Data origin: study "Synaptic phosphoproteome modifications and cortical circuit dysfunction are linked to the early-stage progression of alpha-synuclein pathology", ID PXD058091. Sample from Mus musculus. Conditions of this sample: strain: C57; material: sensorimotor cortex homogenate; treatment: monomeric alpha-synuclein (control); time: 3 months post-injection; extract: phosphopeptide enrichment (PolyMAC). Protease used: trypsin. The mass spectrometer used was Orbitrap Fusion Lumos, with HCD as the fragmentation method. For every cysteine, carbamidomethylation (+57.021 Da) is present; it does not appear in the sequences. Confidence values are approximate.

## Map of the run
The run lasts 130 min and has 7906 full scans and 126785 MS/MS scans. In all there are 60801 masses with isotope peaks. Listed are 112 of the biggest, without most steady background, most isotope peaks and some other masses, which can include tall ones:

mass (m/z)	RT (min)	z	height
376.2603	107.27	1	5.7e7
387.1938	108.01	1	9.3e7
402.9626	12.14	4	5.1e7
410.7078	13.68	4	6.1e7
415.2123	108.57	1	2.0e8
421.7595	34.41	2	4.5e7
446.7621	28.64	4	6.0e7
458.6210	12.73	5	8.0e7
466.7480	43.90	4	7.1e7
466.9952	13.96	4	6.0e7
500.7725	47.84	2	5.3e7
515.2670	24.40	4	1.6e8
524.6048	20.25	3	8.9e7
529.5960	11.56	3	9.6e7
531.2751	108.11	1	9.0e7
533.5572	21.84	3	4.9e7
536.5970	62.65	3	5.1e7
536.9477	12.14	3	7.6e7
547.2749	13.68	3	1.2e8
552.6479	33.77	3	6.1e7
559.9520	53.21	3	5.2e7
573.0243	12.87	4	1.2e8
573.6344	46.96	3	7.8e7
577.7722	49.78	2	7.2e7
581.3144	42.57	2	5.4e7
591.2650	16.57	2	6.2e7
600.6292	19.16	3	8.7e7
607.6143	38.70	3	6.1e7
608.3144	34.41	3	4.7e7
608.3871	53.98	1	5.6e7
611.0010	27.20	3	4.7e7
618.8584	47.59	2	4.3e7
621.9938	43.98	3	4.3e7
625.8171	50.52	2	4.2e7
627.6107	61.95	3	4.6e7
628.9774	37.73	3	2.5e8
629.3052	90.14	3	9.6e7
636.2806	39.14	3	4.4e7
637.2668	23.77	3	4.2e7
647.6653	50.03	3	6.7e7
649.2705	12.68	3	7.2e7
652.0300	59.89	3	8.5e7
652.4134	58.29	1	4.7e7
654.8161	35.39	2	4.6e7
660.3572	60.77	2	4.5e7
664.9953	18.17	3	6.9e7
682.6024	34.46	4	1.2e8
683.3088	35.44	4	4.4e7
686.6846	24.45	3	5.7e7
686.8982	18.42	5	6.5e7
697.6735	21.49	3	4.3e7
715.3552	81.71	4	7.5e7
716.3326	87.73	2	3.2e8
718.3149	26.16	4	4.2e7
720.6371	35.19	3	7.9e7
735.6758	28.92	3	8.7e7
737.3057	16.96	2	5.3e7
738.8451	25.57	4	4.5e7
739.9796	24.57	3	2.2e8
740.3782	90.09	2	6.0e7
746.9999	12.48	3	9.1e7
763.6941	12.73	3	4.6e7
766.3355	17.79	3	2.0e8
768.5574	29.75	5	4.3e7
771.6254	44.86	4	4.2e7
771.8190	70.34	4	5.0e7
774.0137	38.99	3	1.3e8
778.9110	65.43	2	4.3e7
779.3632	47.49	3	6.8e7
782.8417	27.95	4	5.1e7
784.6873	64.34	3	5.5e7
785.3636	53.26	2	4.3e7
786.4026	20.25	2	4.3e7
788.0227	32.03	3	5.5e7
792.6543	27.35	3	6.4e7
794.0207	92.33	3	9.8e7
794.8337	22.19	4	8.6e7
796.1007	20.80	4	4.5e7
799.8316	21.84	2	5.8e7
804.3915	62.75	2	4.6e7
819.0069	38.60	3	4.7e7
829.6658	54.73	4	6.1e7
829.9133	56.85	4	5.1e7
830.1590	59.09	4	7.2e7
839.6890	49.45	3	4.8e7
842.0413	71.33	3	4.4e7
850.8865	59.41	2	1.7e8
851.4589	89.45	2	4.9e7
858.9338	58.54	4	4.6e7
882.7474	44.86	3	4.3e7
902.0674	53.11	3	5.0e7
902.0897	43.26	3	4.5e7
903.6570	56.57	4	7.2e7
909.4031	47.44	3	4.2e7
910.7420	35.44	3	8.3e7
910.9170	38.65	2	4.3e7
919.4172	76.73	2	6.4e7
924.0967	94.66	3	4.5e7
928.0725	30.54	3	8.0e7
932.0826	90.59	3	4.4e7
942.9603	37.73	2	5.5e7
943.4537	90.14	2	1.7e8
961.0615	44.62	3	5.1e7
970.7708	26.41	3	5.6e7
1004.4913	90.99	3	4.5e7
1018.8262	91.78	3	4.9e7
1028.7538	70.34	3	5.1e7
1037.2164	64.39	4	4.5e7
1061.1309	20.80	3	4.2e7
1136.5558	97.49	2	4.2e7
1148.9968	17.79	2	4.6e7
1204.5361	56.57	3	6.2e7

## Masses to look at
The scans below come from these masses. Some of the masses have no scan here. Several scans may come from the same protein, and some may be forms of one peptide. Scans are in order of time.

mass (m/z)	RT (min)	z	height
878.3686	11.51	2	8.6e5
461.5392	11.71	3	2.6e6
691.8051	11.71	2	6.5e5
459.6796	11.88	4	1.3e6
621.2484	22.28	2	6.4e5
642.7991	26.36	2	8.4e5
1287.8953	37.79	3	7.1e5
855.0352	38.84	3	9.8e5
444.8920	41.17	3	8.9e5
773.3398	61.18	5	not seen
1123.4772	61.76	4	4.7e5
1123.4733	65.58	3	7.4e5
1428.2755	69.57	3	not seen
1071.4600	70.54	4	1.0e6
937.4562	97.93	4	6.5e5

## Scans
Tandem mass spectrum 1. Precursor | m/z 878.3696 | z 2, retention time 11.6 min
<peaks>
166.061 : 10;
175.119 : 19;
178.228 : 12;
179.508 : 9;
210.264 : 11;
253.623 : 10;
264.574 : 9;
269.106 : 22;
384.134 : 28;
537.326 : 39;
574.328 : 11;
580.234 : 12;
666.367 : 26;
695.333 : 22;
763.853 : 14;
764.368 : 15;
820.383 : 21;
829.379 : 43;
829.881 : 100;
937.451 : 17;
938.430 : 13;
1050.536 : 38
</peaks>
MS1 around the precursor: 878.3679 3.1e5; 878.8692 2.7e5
Assignments: 175.119 y1+; 537.326 y4+; 666.367 y5+; 269.106 b2+; 384.134 b3+; 764.368 y6-NH3+; 937.451 y8-H3PO4+; 1050.536 y9-H3PO4+; 695.333 y12-H3PO4++; 763.853 y13-H3PO4++; 829.379 p-H3PO4++
Peptide call: MHDSHLS[+79.9663]SDEPKHR
Conf.: 55%
Alternatives: MHDSHLSS[+79.9663]DEPKHR - 40%
The doubt is over which residue is modified.

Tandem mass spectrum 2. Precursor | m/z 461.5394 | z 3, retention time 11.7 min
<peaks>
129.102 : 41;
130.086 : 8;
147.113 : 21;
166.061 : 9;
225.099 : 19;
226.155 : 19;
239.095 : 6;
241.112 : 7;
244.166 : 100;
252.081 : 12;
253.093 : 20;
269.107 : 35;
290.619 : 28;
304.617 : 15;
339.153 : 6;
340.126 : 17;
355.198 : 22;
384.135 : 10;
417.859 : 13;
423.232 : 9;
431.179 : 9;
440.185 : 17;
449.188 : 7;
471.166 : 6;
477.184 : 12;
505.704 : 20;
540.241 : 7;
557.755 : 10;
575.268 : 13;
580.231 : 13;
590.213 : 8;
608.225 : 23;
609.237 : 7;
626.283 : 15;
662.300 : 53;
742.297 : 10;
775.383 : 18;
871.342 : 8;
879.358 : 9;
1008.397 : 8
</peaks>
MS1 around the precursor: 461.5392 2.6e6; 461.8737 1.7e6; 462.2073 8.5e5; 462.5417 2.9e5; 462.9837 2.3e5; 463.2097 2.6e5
Assignments: 147.113 y1+; 244.166 y2+; 575.268 y5+; 662.300 y6+; 775.383 y7+; 557.755 y10++; 626.283 y11++; 417.859 y11+++; 269.107 b2+; 384.135 b3+; 471.166 b4+; 608.225 b5+; 304.617 b5++; 505.704 b9++; 129.102 y1-H2O+; 130.086 y1-NH3+; 226.155 y2-H2O+; 355.198 y3-H2O+; 590.213 b5-H2O+; 241.112 a2+; 580.231 a5+; 225.099 int(SH); 253.093 int(HD); 340.126 int(HDS); 477.184 int(HDSH)
Peptide call: MHDSHLSSDEPK
Conf.: 99%

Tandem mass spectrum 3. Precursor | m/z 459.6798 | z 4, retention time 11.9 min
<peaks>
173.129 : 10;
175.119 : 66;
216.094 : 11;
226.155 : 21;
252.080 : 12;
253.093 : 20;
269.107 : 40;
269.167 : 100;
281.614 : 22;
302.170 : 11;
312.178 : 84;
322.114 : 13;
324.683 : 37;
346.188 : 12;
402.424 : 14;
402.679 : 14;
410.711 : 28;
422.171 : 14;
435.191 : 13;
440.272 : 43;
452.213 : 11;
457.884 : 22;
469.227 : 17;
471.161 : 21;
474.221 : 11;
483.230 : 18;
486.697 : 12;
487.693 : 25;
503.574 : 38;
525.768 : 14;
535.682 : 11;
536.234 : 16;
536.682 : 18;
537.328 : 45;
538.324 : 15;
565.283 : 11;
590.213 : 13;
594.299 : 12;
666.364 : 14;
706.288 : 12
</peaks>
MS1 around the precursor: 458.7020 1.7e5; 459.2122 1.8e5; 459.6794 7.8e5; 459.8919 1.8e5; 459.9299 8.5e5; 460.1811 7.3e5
Assignments: 175.119 y1+; 312.178 y2+; 440.272 y3+; 537.328 y4+; 269.167 y4++; 666.364 y5+; 269.107 b2+; 324.683 y5-H2O++; 469.227 y8-H3PO4++; 525.768 y9-H3PO4++; 594.299 y10-H3PO4++; 590.213 b5-H3PO4+; 536.682 b9-H3PO4++; 226.155 int(PK); 253.093 int(HD)
Peptide call: MHDS[+79.9663]HLSS[+79.9663]DEPKHR
Conf.: 50%
Alternatives: MHDS[+79.9663]HLS[+79.9663]SDEPKHR - 45%
The doubt is over which residue is modified.

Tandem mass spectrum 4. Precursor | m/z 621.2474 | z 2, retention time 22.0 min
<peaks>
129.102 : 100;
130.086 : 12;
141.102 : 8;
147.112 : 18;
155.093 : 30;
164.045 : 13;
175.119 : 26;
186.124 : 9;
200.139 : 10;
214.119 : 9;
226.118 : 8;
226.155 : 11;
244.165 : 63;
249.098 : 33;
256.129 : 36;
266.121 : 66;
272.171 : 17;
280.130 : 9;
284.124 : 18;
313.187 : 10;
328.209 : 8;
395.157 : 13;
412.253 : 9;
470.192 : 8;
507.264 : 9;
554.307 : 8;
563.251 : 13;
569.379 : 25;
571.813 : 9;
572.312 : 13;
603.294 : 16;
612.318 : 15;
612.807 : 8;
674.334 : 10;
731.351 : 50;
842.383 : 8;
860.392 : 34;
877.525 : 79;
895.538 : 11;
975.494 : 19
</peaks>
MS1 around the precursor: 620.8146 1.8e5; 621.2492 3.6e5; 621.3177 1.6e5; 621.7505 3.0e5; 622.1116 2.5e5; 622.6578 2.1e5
Assignments: 147.112 y1+; 244.165 y2+; 603.294 y5+; 674.334 y6+; 731.351 y7+; 860.392 y8+; 129.102 y1-H2O+; 130.086 y1-NH3+; 226.155 y2-H2O+; 842.383 y8-H2O+; 284.124 b3-H3PO4+; 470.192 b5-H3PO4+
Peptide call: [+42.0106]-AS[+79.9663]TEGANNMPK
Conf.: 75%
Alternatives: [+42.0106]-AST[+79.9663]EGANNMPK - 20%
The doubt is over which residue is modified.

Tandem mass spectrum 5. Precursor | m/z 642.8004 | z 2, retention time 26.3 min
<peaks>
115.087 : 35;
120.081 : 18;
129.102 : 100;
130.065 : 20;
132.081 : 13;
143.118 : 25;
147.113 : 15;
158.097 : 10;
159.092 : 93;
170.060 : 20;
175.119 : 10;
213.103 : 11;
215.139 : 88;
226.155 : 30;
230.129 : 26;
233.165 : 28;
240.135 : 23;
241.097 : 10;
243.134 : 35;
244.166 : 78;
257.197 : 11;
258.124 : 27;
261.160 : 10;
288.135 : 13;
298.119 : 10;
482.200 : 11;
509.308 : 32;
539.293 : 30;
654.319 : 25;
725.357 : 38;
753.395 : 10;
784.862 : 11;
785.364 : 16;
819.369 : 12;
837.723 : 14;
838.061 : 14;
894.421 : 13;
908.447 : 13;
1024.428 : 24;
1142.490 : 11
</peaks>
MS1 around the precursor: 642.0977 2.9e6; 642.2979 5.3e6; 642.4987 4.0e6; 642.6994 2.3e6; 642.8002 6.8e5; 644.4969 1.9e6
Assignments: 147.113 y1+; 509.308 y5+; 1024.428 y10+; 261.160 b2+; 129.102 y1-H2O+; 233.165 a2+; 120.081 F immonium
Peptide call: LFSS[+79.9663]SSSPPPAK
Conf.: 25%
Alternatives: LFSSSSS[+79.9663]PPPAK - 20%; LFS[+79.9663]SSSSPPPAK - 20%; LFSSS[+79.9663]SSPPPAK - 10%
The doubt is over which residue is modified.

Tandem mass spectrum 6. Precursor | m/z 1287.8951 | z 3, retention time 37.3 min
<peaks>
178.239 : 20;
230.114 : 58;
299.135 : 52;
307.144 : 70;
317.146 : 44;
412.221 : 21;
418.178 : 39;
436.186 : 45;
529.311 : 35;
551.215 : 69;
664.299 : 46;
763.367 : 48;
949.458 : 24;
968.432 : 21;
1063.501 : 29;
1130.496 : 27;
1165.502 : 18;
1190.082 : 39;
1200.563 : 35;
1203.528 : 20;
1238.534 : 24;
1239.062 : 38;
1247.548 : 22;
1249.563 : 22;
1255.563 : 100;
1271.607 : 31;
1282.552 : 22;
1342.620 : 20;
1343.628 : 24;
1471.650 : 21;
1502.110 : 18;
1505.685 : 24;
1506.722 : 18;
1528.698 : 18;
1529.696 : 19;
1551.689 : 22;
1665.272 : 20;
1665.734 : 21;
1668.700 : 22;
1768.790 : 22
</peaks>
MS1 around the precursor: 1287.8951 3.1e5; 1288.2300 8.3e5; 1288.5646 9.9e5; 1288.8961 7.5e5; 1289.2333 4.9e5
Assignments: 307.144 y2+; 436.186 y3+; 551.215 y4+; 664.299 y5+; 763.367 y6+; 949.458 y8+; 1063.501 y9+; 1200.563 y10+; 1271.607 y11+; 1342.620 y12+; 1505.685 y13+; 230.114 b2+; 317.146 b3+; 418.178 y3-H2O+; 1203.528 y21-H3PO4++; 1528.698 y26-H3PO4++; 299.135 b3-H2O+; 412.221 b4-H2O+; 1282.552 b22-H3PO4++; 1343.628 y12+ 13C
Peptide call: TQSIYDDKNHRESNS[+79.9663]NQCVYAAHNSVVIDECK
Conf.: 45%
Alternatives: TQSIYDDKNHRES[+79.9663]NSNQCVYAAHNSVVIDECK - 40%
The doubt is over which residue is modified.

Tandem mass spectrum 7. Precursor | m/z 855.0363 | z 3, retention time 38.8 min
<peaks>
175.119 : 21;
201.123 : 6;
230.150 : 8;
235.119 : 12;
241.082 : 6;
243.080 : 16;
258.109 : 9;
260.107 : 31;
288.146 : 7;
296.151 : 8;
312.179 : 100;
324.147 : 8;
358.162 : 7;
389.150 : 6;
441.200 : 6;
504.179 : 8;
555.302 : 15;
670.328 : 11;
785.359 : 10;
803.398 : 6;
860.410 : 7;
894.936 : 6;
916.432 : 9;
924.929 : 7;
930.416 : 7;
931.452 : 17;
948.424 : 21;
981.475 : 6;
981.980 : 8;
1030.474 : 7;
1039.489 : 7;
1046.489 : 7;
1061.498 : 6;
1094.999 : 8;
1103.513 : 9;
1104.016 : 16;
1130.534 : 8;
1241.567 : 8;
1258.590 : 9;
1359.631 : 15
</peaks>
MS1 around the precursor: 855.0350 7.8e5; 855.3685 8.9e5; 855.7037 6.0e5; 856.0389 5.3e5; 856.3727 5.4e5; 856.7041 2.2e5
Assignments: 175.119 y1+; 312.179 y2+; 555.302 y4+; 670.328 y5+; 785.359 y6+; 1030.474 y16++; 260.107 b2+; 389.150 b3+; 504.179 b4+; 243.080 b2-NH3+; 201.123 int(SI); 230.150 int(TK); 258.109 int(QE); 358.162 int(EDI)
Peptide call: MQEDIEMTKTQSIY[+79.9663]DDKN[+0.9840]HR
Conf.: 75%

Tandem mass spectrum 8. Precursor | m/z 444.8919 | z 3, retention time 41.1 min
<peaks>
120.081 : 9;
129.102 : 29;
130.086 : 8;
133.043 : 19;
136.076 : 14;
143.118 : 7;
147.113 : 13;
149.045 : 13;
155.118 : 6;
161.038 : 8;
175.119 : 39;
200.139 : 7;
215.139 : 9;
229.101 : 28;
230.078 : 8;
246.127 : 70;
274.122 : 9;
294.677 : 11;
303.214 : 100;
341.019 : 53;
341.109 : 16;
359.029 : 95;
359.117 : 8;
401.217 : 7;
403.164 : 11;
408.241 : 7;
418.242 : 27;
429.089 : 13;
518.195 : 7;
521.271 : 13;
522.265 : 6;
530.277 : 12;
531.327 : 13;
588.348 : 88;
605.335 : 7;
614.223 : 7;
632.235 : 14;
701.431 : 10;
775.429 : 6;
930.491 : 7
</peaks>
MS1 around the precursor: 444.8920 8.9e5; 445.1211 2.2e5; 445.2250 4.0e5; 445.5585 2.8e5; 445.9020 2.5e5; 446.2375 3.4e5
Assignments: 175.119 y1+; 303.214 y2+; 418.242 y3+; 531.327 y4+; 588.348 y5+; 294.677 y5++; 701.431 y6+; 408.241 y7++; 930.491 y8+; 530.277 y9++; 274.122 b2+; 403.164 b3+; 518.195 b4+; 632.235 b5+; 401.217 y3-NH3+; 521.271 y9-H2O++; 614.223 b5-H2O+; 133.043 a1+; 246.127 a2+; 230.078 int(DN)
Peptide call: CLEDNLGIDKR
Conf.: 99%

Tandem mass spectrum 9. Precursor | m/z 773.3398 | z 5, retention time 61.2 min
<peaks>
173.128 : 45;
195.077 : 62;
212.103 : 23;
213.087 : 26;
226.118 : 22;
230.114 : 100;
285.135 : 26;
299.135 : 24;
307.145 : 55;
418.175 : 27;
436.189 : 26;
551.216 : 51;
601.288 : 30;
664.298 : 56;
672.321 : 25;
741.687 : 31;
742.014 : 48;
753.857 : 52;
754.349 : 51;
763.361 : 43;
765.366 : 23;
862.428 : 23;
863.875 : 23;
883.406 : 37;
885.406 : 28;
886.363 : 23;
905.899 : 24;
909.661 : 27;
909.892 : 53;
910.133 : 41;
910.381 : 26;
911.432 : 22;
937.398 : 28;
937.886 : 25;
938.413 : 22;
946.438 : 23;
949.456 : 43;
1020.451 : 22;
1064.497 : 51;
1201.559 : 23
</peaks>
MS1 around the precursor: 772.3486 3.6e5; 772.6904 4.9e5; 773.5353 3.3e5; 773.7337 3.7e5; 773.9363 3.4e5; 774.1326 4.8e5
Assignments: 307.145 y2+; 436.189 y3+; 551.216 y4+; 664.298 y5+; 763.361 y6+; 862.428 y7+; 949.456 y8+; 1064.497 y9+; 1201.559 y10+; 601.288 y10++; 672.321 y12++; 230.114 b2+; 418.175 y3-H2O+; 212.103 b2-H2O+; 213.087 b2-NH3+; 299.135 b3-H2O+
Peptide call: TQSIYDDKNHRESNSNQCVY[+79.9663]AAHN[+0.9840]SVVIDECK
Conf.: 75%
Alternatives: TQS[+79.9663]IYDDKNHRESNSNQCVYAAHNSVVIDECK via the M+1 peak - 5%

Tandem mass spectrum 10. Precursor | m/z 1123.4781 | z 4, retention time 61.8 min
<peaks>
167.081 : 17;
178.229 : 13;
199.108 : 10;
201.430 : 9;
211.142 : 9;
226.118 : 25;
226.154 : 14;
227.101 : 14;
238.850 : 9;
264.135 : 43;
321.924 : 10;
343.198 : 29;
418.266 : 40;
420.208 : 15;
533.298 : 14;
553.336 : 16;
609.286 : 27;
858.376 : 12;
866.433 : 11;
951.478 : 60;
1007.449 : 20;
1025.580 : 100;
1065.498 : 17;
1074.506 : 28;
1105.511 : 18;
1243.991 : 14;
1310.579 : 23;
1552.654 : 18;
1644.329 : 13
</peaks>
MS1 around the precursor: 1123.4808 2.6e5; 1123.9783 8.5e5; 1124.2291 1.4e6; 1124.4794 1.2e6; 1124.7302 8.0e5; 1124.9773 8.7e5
Assignments: nothing assigned
Peptide call: unidentified

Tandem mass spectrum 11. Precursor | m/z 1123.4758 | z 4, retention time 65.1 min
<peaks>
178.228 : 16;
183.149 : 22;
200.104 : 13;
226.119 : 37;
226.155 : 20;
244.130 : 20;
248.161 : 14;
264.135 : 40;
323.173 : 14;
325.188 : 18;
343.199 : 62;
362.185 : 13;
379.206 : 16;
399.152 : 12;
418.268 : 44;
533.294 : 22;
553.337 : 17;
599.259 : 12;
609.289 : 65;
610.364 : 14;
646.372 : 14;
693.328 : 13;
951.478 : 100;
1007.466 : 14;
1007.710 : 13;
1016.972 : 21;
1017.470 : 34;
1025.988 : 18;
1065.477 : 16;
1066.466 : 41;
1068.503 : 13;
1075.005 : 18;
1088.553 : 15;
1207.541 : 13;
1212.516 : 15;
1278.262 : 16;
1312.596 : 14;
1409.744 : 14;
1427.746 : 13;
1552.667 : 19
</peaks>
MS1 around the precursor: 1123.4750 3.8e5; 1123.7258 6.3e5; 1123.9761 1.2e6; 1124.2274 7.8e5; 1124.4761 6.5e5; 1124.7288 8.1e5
Assignments: nothing assigned
Peptide call: unknown

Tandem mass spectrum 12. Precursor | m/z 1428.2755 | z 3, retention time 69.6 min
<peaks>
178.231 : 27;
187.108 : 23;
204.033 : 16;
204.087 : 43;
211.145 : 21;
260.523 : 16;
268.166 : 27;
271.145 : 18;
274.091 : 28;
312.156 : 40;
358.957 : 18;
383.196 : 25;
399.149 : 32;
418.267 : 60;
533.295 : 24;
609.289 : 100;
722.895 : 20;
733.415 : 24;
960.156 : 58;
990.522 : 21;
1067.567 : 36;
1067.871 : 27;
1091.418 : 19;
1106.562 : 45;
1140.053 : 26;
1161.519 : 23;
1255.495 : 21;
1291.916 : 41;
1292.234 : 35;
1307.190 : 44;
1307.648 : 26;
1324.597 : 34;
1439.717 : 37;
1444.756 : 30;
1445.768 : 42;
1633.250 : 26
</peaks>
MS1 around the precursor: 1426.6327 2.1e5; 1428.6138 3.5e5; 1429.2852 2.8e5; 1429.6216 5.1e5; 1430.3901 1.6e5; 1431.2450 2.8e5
Assignments: 418.267 y4+; 533.295 y5+; 733.415 y7+; 1106.562 y11+; 1444.756 y14+; 722.895 y14++; 312.156 b3+; 187.108 a2+; 268.166 int(PLG); 609.289 int(PLGPED); 1445.768 y14+ 13C
Peptide call: DVPLGPEDPKEEDGS[+79.9663]FDYS[+79.9663]DEDNKPLQGSQTSLDGTIK
Conf.: 30%
Alternatives: DVPLGPEDPKEEDGSFDY[+79.9663]S[+79.9663]DEDNKPLQGSQTSLDGTIK - 15%; DVPLGPEDPKEEDGS[+79.9663]FDY[+79.9663]SDEDNKPLQGSQTSLDGTIK - 15%
The doubt is over which residue is modified.

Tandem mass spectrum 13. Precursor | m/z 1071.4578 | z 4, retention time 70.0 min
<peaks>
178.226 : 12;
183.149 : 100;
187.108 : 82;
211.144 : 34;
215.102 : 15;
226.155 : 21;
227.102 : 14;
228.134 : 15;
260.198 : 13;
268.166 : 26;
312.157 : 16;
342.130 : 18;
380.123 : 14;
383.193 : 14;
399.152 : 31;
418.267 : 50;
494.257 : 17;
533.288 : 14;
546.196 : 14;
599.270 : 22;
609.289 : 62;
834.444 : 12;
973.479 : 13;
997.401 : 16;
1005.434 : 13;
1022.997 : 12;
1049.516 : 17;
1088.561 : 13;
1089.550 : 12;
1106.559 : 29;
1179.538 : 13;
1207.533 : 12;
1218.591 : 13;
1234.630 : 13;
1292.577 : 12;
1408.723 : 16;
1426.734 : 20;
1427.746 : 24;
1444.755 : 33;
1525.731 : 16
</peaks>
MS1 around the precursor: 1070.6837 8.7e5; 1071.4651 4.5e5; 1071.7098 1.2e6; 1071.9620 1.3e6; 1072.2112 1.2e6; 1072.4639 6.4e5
Assignments: 260.198 y2+; 418.267 y4+; 533.288 y5+; 834.444 y8+; 1106.559 y11+; 1234.630 y12+; 1444.755 y14+; 215.102 b2+; 312.157 b3+; 1088.561 y11-H2O+; 1089.550 y11-NH3+; 1426.734 y14-H2O+; 1427.746 y14-NH3+; 1179.538 y21-H2O++; 187.108 a2+; 268.166 int(PLG); 342.130 int(PED); 399.152 int(GPED); 494.257 int(PLGPE); 599.270 int(PKEED); 609.289 int(PLGPED)
Peptide call: DVPLGPEDPKEEDGS[+79.9663]FDYS[+79.9663]DEDNKPLQGSQTSLDGTIK
Conf.: 25%
Alternatives: DVPLGPEDPKEEDGSFDY[+79.9663]S[+79.9663]DEDNKPLQGSQTSLDGTIK - 20%; DVPLGPEDPKEEDGS[+79.9663]FDY[+79.9663]SDEDNKPLQGSQTSLDGTIK - 10%
The doubt is over which residue is modified.

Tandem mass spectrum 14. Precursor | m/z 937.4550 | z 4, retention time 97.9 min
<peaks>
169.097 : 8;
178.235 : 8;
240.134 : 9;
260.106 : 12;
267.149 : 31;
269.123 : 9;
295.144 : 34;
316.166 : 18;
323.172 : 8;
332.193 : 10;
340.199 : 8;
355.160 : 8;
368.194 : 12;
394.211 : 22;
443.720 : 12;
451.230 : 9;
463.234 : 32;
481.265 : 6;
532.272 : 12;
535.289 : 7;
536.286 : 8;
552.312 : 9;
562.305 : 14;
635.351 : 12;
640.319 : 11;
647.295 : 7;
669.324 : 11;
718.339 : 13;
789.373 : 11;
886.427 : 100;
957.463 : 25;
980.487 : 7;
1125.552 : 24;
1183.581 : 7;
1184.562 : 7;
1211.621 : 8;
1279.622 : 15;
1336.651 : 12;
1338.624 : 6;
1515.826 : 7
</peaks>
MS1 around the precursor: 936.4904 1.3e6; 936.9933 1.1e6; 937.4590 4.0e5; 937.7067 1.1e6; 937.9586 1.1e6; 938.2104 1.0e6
Assignments: 332.193 y3+; 532.272 y5+; 647.295 y6+; 718.339 y7+; 789.373 y8+; 886.427 y9+; 443.720 y9++; 957.463 y10+; 1125.552 y12+; 1279.622 y14+; 640.319 y14++; 1336.651 y15+; 295.144 b2+; 394.211 b3+; 463.234 b4-H2O+; 562.305 b5-H2O+; 267.149 a2+; 169.097 int(PA); 240.134 int(PAA); 269.123 int(PGN); 323.172 int(PGPA); 355.160 int(PAAD); 368.194 int(VPGN); 552.312 int(PGNVLA)
Peptide call: FFVSVPGNVLATLNGSVLDS[+79.9663]PSEGPGPAAPAADAEGQK
Conf.: 50%
Alternatives: FFVS[+79.9663]VPGNVLATLNGSVLDSPSEGPGPAAPAADAEGQK - 15%; FFVSVPGNVLATLNGS[+79.9663]VLDSPSEGPGPAAPAADAEGQK - 10%; FFVSVPGNVLAT[+79.9663]LNGSVLDSPSEGPGPAAPAADAEGQK - 5%
The doubt is over which residue is modified.

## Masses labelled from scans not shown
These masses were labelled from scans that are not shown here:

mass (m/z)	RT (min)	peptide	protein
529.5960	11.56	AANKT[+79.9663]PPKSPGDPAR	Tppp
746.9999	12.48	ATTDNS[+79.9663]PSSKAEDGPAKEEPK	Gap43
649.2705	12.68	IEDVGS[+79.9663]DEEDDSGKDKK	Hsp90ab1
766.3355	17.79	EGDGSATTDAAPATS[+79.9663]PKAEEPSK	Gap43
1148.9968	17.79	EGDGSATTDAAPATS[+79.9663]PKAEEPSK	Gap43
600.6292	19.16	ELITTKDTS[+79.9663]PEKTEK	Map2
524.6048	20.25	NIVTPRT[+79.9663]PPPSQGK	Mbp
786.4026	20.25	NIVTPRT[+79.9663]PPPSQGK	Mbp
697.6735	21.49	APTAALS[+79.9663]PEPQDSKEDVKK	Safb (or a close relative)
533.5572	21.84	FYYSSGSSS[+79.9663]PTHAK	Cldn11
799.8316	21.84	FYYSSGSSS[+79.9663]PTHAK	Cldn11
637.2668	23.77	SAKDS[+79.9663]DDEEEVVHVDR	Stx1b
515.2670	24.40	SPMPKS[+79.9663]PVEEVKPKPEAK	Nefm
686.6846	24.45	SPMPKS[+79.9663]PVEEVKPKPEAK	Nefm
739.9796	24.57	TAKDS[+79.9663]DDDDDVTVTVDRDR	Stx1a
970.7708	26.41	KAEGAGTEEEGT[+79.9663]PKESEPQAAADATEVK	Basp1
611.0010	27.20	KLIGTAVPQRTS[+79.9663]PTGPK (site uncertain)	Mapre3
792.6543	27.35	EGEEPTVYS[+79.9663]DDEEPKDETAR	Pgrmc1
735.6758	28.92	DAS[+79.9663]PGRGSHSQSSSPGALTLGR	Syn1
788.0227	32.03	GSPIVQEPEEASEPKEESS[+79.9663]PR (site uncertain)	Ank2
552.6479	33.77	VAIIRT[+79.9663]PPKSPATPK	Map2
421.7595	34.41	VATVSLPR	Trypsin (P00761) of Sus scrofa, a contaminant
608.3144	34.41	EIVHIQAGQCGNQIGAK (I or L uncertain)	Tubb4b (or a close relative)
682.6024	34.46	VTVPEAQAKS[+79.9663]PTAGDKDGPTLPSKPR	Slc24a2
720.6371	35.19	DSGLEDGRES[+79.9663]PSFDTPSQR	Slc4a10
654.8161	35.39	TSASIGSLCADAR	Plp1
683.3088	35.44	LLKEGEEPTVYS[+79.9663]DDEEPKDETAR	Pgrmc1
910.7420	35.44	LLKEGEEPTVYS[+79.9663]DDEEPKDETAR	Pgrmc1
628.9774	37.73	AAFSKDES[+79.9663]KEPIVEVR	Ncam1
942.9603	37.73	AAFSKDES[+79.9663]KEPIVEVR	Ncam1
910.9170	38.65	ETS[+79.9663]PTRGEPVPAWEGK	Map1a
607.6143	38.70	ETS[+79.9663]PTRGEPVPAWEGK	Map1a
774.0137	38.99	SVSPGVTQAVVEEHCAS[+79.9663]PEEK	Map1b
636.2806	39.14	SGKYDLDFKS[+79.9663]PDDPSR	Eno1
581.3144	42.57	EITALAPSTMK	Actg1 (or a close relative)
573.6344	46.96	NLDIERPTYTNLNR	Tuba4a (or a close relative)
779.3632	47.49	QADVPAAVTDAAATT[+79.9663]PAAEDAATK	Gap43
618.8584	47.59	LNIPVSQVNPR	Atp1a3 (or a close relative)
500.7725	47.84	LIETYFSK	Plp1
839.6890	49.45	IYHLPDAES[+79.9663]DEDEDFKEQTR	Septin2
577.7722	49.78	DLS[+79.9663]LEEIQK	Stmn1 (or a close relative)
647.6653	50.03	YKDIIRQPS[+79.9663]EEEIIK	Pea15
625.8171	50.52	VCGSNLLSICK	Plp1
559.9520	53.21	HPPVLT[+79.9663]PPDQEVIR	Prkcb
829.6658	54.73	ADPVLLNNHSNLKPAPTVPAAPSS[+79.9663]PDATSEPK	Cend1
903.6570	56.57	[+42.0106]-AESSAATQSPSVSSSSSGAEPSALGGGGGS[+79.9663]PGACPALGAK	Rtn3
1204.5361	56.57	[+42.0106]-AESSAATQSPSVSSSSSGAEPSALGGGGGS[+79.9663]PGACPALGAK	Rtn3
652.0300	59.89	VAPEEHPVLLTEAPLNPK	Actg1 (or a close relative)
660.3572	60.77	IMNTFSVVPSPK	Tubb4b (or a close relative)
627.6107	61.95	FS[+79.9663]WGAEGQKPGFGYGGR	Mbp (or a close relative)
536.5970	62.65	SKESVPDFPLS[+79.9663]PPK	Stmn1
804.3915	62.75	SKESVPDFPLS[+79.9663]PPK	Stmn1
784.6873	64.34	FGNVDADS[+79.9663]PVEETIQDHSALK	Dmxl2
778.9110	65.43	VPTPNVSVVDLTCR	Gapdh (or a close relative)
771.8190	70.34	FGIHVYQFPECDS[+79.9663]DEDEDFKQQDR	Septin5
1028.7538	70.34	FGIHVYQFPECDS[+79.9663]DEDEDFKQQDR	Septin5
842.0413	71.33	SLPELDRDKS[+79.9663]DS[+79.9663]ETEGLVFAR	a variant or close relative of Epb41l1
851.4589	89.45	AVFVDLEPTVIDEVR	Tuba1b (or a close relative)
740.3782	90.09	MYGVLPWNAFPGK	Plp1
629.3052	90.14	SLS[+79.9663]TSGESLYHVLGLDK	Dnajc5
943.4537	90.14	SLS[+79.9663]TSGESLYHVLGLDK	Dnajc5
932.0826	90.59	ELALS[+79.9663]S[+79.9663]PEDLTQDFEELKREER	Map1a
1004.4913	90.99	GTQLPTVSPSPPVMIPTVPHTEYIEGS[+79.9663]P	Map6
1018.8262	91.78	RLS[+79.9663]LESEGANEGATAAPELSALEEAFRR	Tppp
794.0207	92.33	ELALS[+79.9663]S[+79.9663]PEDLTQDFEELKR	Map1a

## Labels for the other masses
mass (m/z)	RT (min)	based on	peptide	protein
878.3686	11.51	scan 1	MHDSHLS[+79.9663]SDEPKHR (site uncertain)	Slc1a2
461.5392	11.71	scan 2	MHDSHLSSDEPK	Slc1a2
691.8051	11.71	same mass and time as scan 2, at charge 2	MHDSHLSSDEPK	Slc1a2
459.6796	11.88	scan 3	MHDS[+79.9663]HLSS[+79.9663]DEPKHR (site uncertain)	Slc1a2
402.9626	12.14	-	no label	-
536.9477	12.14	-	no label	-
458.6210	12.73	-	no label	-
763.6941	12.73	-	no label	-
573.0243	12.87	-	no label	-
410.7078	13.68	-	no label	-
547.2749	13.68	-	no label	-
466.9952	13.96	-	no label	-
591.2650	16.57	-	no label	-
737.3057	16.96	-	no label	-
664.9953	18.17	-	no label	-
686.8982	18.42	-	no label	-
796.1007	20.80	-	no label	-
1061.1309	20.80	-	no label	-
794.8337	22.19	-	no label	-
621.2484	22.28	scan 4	[+42.0106]-AS[+79.9663]TEGANNMPK (site uncertain)	Slc1a2
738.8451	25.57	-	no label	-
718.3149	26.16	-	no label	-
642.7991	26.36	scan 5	LFSS[+79.9663]SSSPPPAK (only a guess)	Mapk8ip3, if the peptide is right
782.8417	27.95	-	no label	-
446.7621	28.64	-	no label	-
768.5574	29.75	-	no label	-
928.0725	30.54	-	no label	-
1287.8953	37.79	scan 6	TQSIYDDKNHRESNS[+79.9663]NQCVYAAHNSVVIDECK (site uncertain)	Slc1a2
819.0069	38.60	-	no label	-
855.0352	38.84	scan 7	MQEDIEMTKTQSIY[+79.9663]DDKN[+0.9840]HR (uncertain)	Slc1a2, if the peptide is right
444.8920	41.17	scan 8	CLEDNLGIDKR	Slc1a2
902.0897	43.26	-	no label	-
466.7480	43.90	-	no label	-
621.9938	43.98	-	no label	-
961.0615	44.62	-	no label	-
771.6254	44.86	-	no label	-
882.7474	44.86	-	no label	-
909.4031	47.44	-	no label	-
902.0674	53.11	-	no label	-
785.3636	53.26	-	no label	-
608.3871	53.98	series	probably an ethoxylated polymer, in a series 44.026 Da apart in neutral mass	-
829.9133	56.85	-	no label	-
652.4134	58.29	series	probably an ethoxylated polymer, in a series 44.026 Da apart in neutral mass	-
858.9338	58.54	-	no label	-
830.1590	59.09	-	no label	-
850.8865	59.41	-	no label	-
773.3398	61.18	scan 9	TQSIYDDKNHRESNSNQCVY[+79.9663]AAHN[+0.9840]SVVIDECK (uncertain)	Slc1a2, if the peptide is right
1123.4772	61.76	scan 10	no label	-
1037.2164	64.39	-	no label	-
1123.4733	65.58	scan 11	no label	-
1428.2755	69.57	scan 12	DVPLGPEDPKEEDGS[+79.9663]FDYS[+79.9663]DEDNKPLQGSQTSLDGTIK (only a guess)	Nfasc, if the peptide is right
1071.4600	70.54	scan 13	DVPLGPEDPKEEDGS[+79.9663]FDYS[+79.9663]DEDNKPLQGSQTSLDGTIK (only a guess)	Nfasc, if the peptide is right
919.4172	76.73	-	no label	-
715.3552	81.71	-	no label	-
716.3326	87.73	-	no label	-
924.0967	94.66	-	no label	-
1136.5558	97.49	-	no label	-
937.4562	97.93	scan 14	FFVSVPGNVLATLNGSVLDS[+79.9663]PSEGPGPAAPAADAEGQK (site uncertain)	Mapk8ip3
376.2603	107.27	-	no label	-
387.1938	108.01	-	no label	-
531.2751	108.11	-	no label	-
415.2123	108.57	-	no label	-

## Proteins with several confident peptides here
- Scans 1, 2, 3, 4, 6 and 8: 5 peptides of Excitatory amino acid transporter 2 (Slc1a2, P43006). These scans cover residues 2-12, 18-31, 373-383 and 518-549 of its 572 residues. Scans 7 and 9 may belong here too.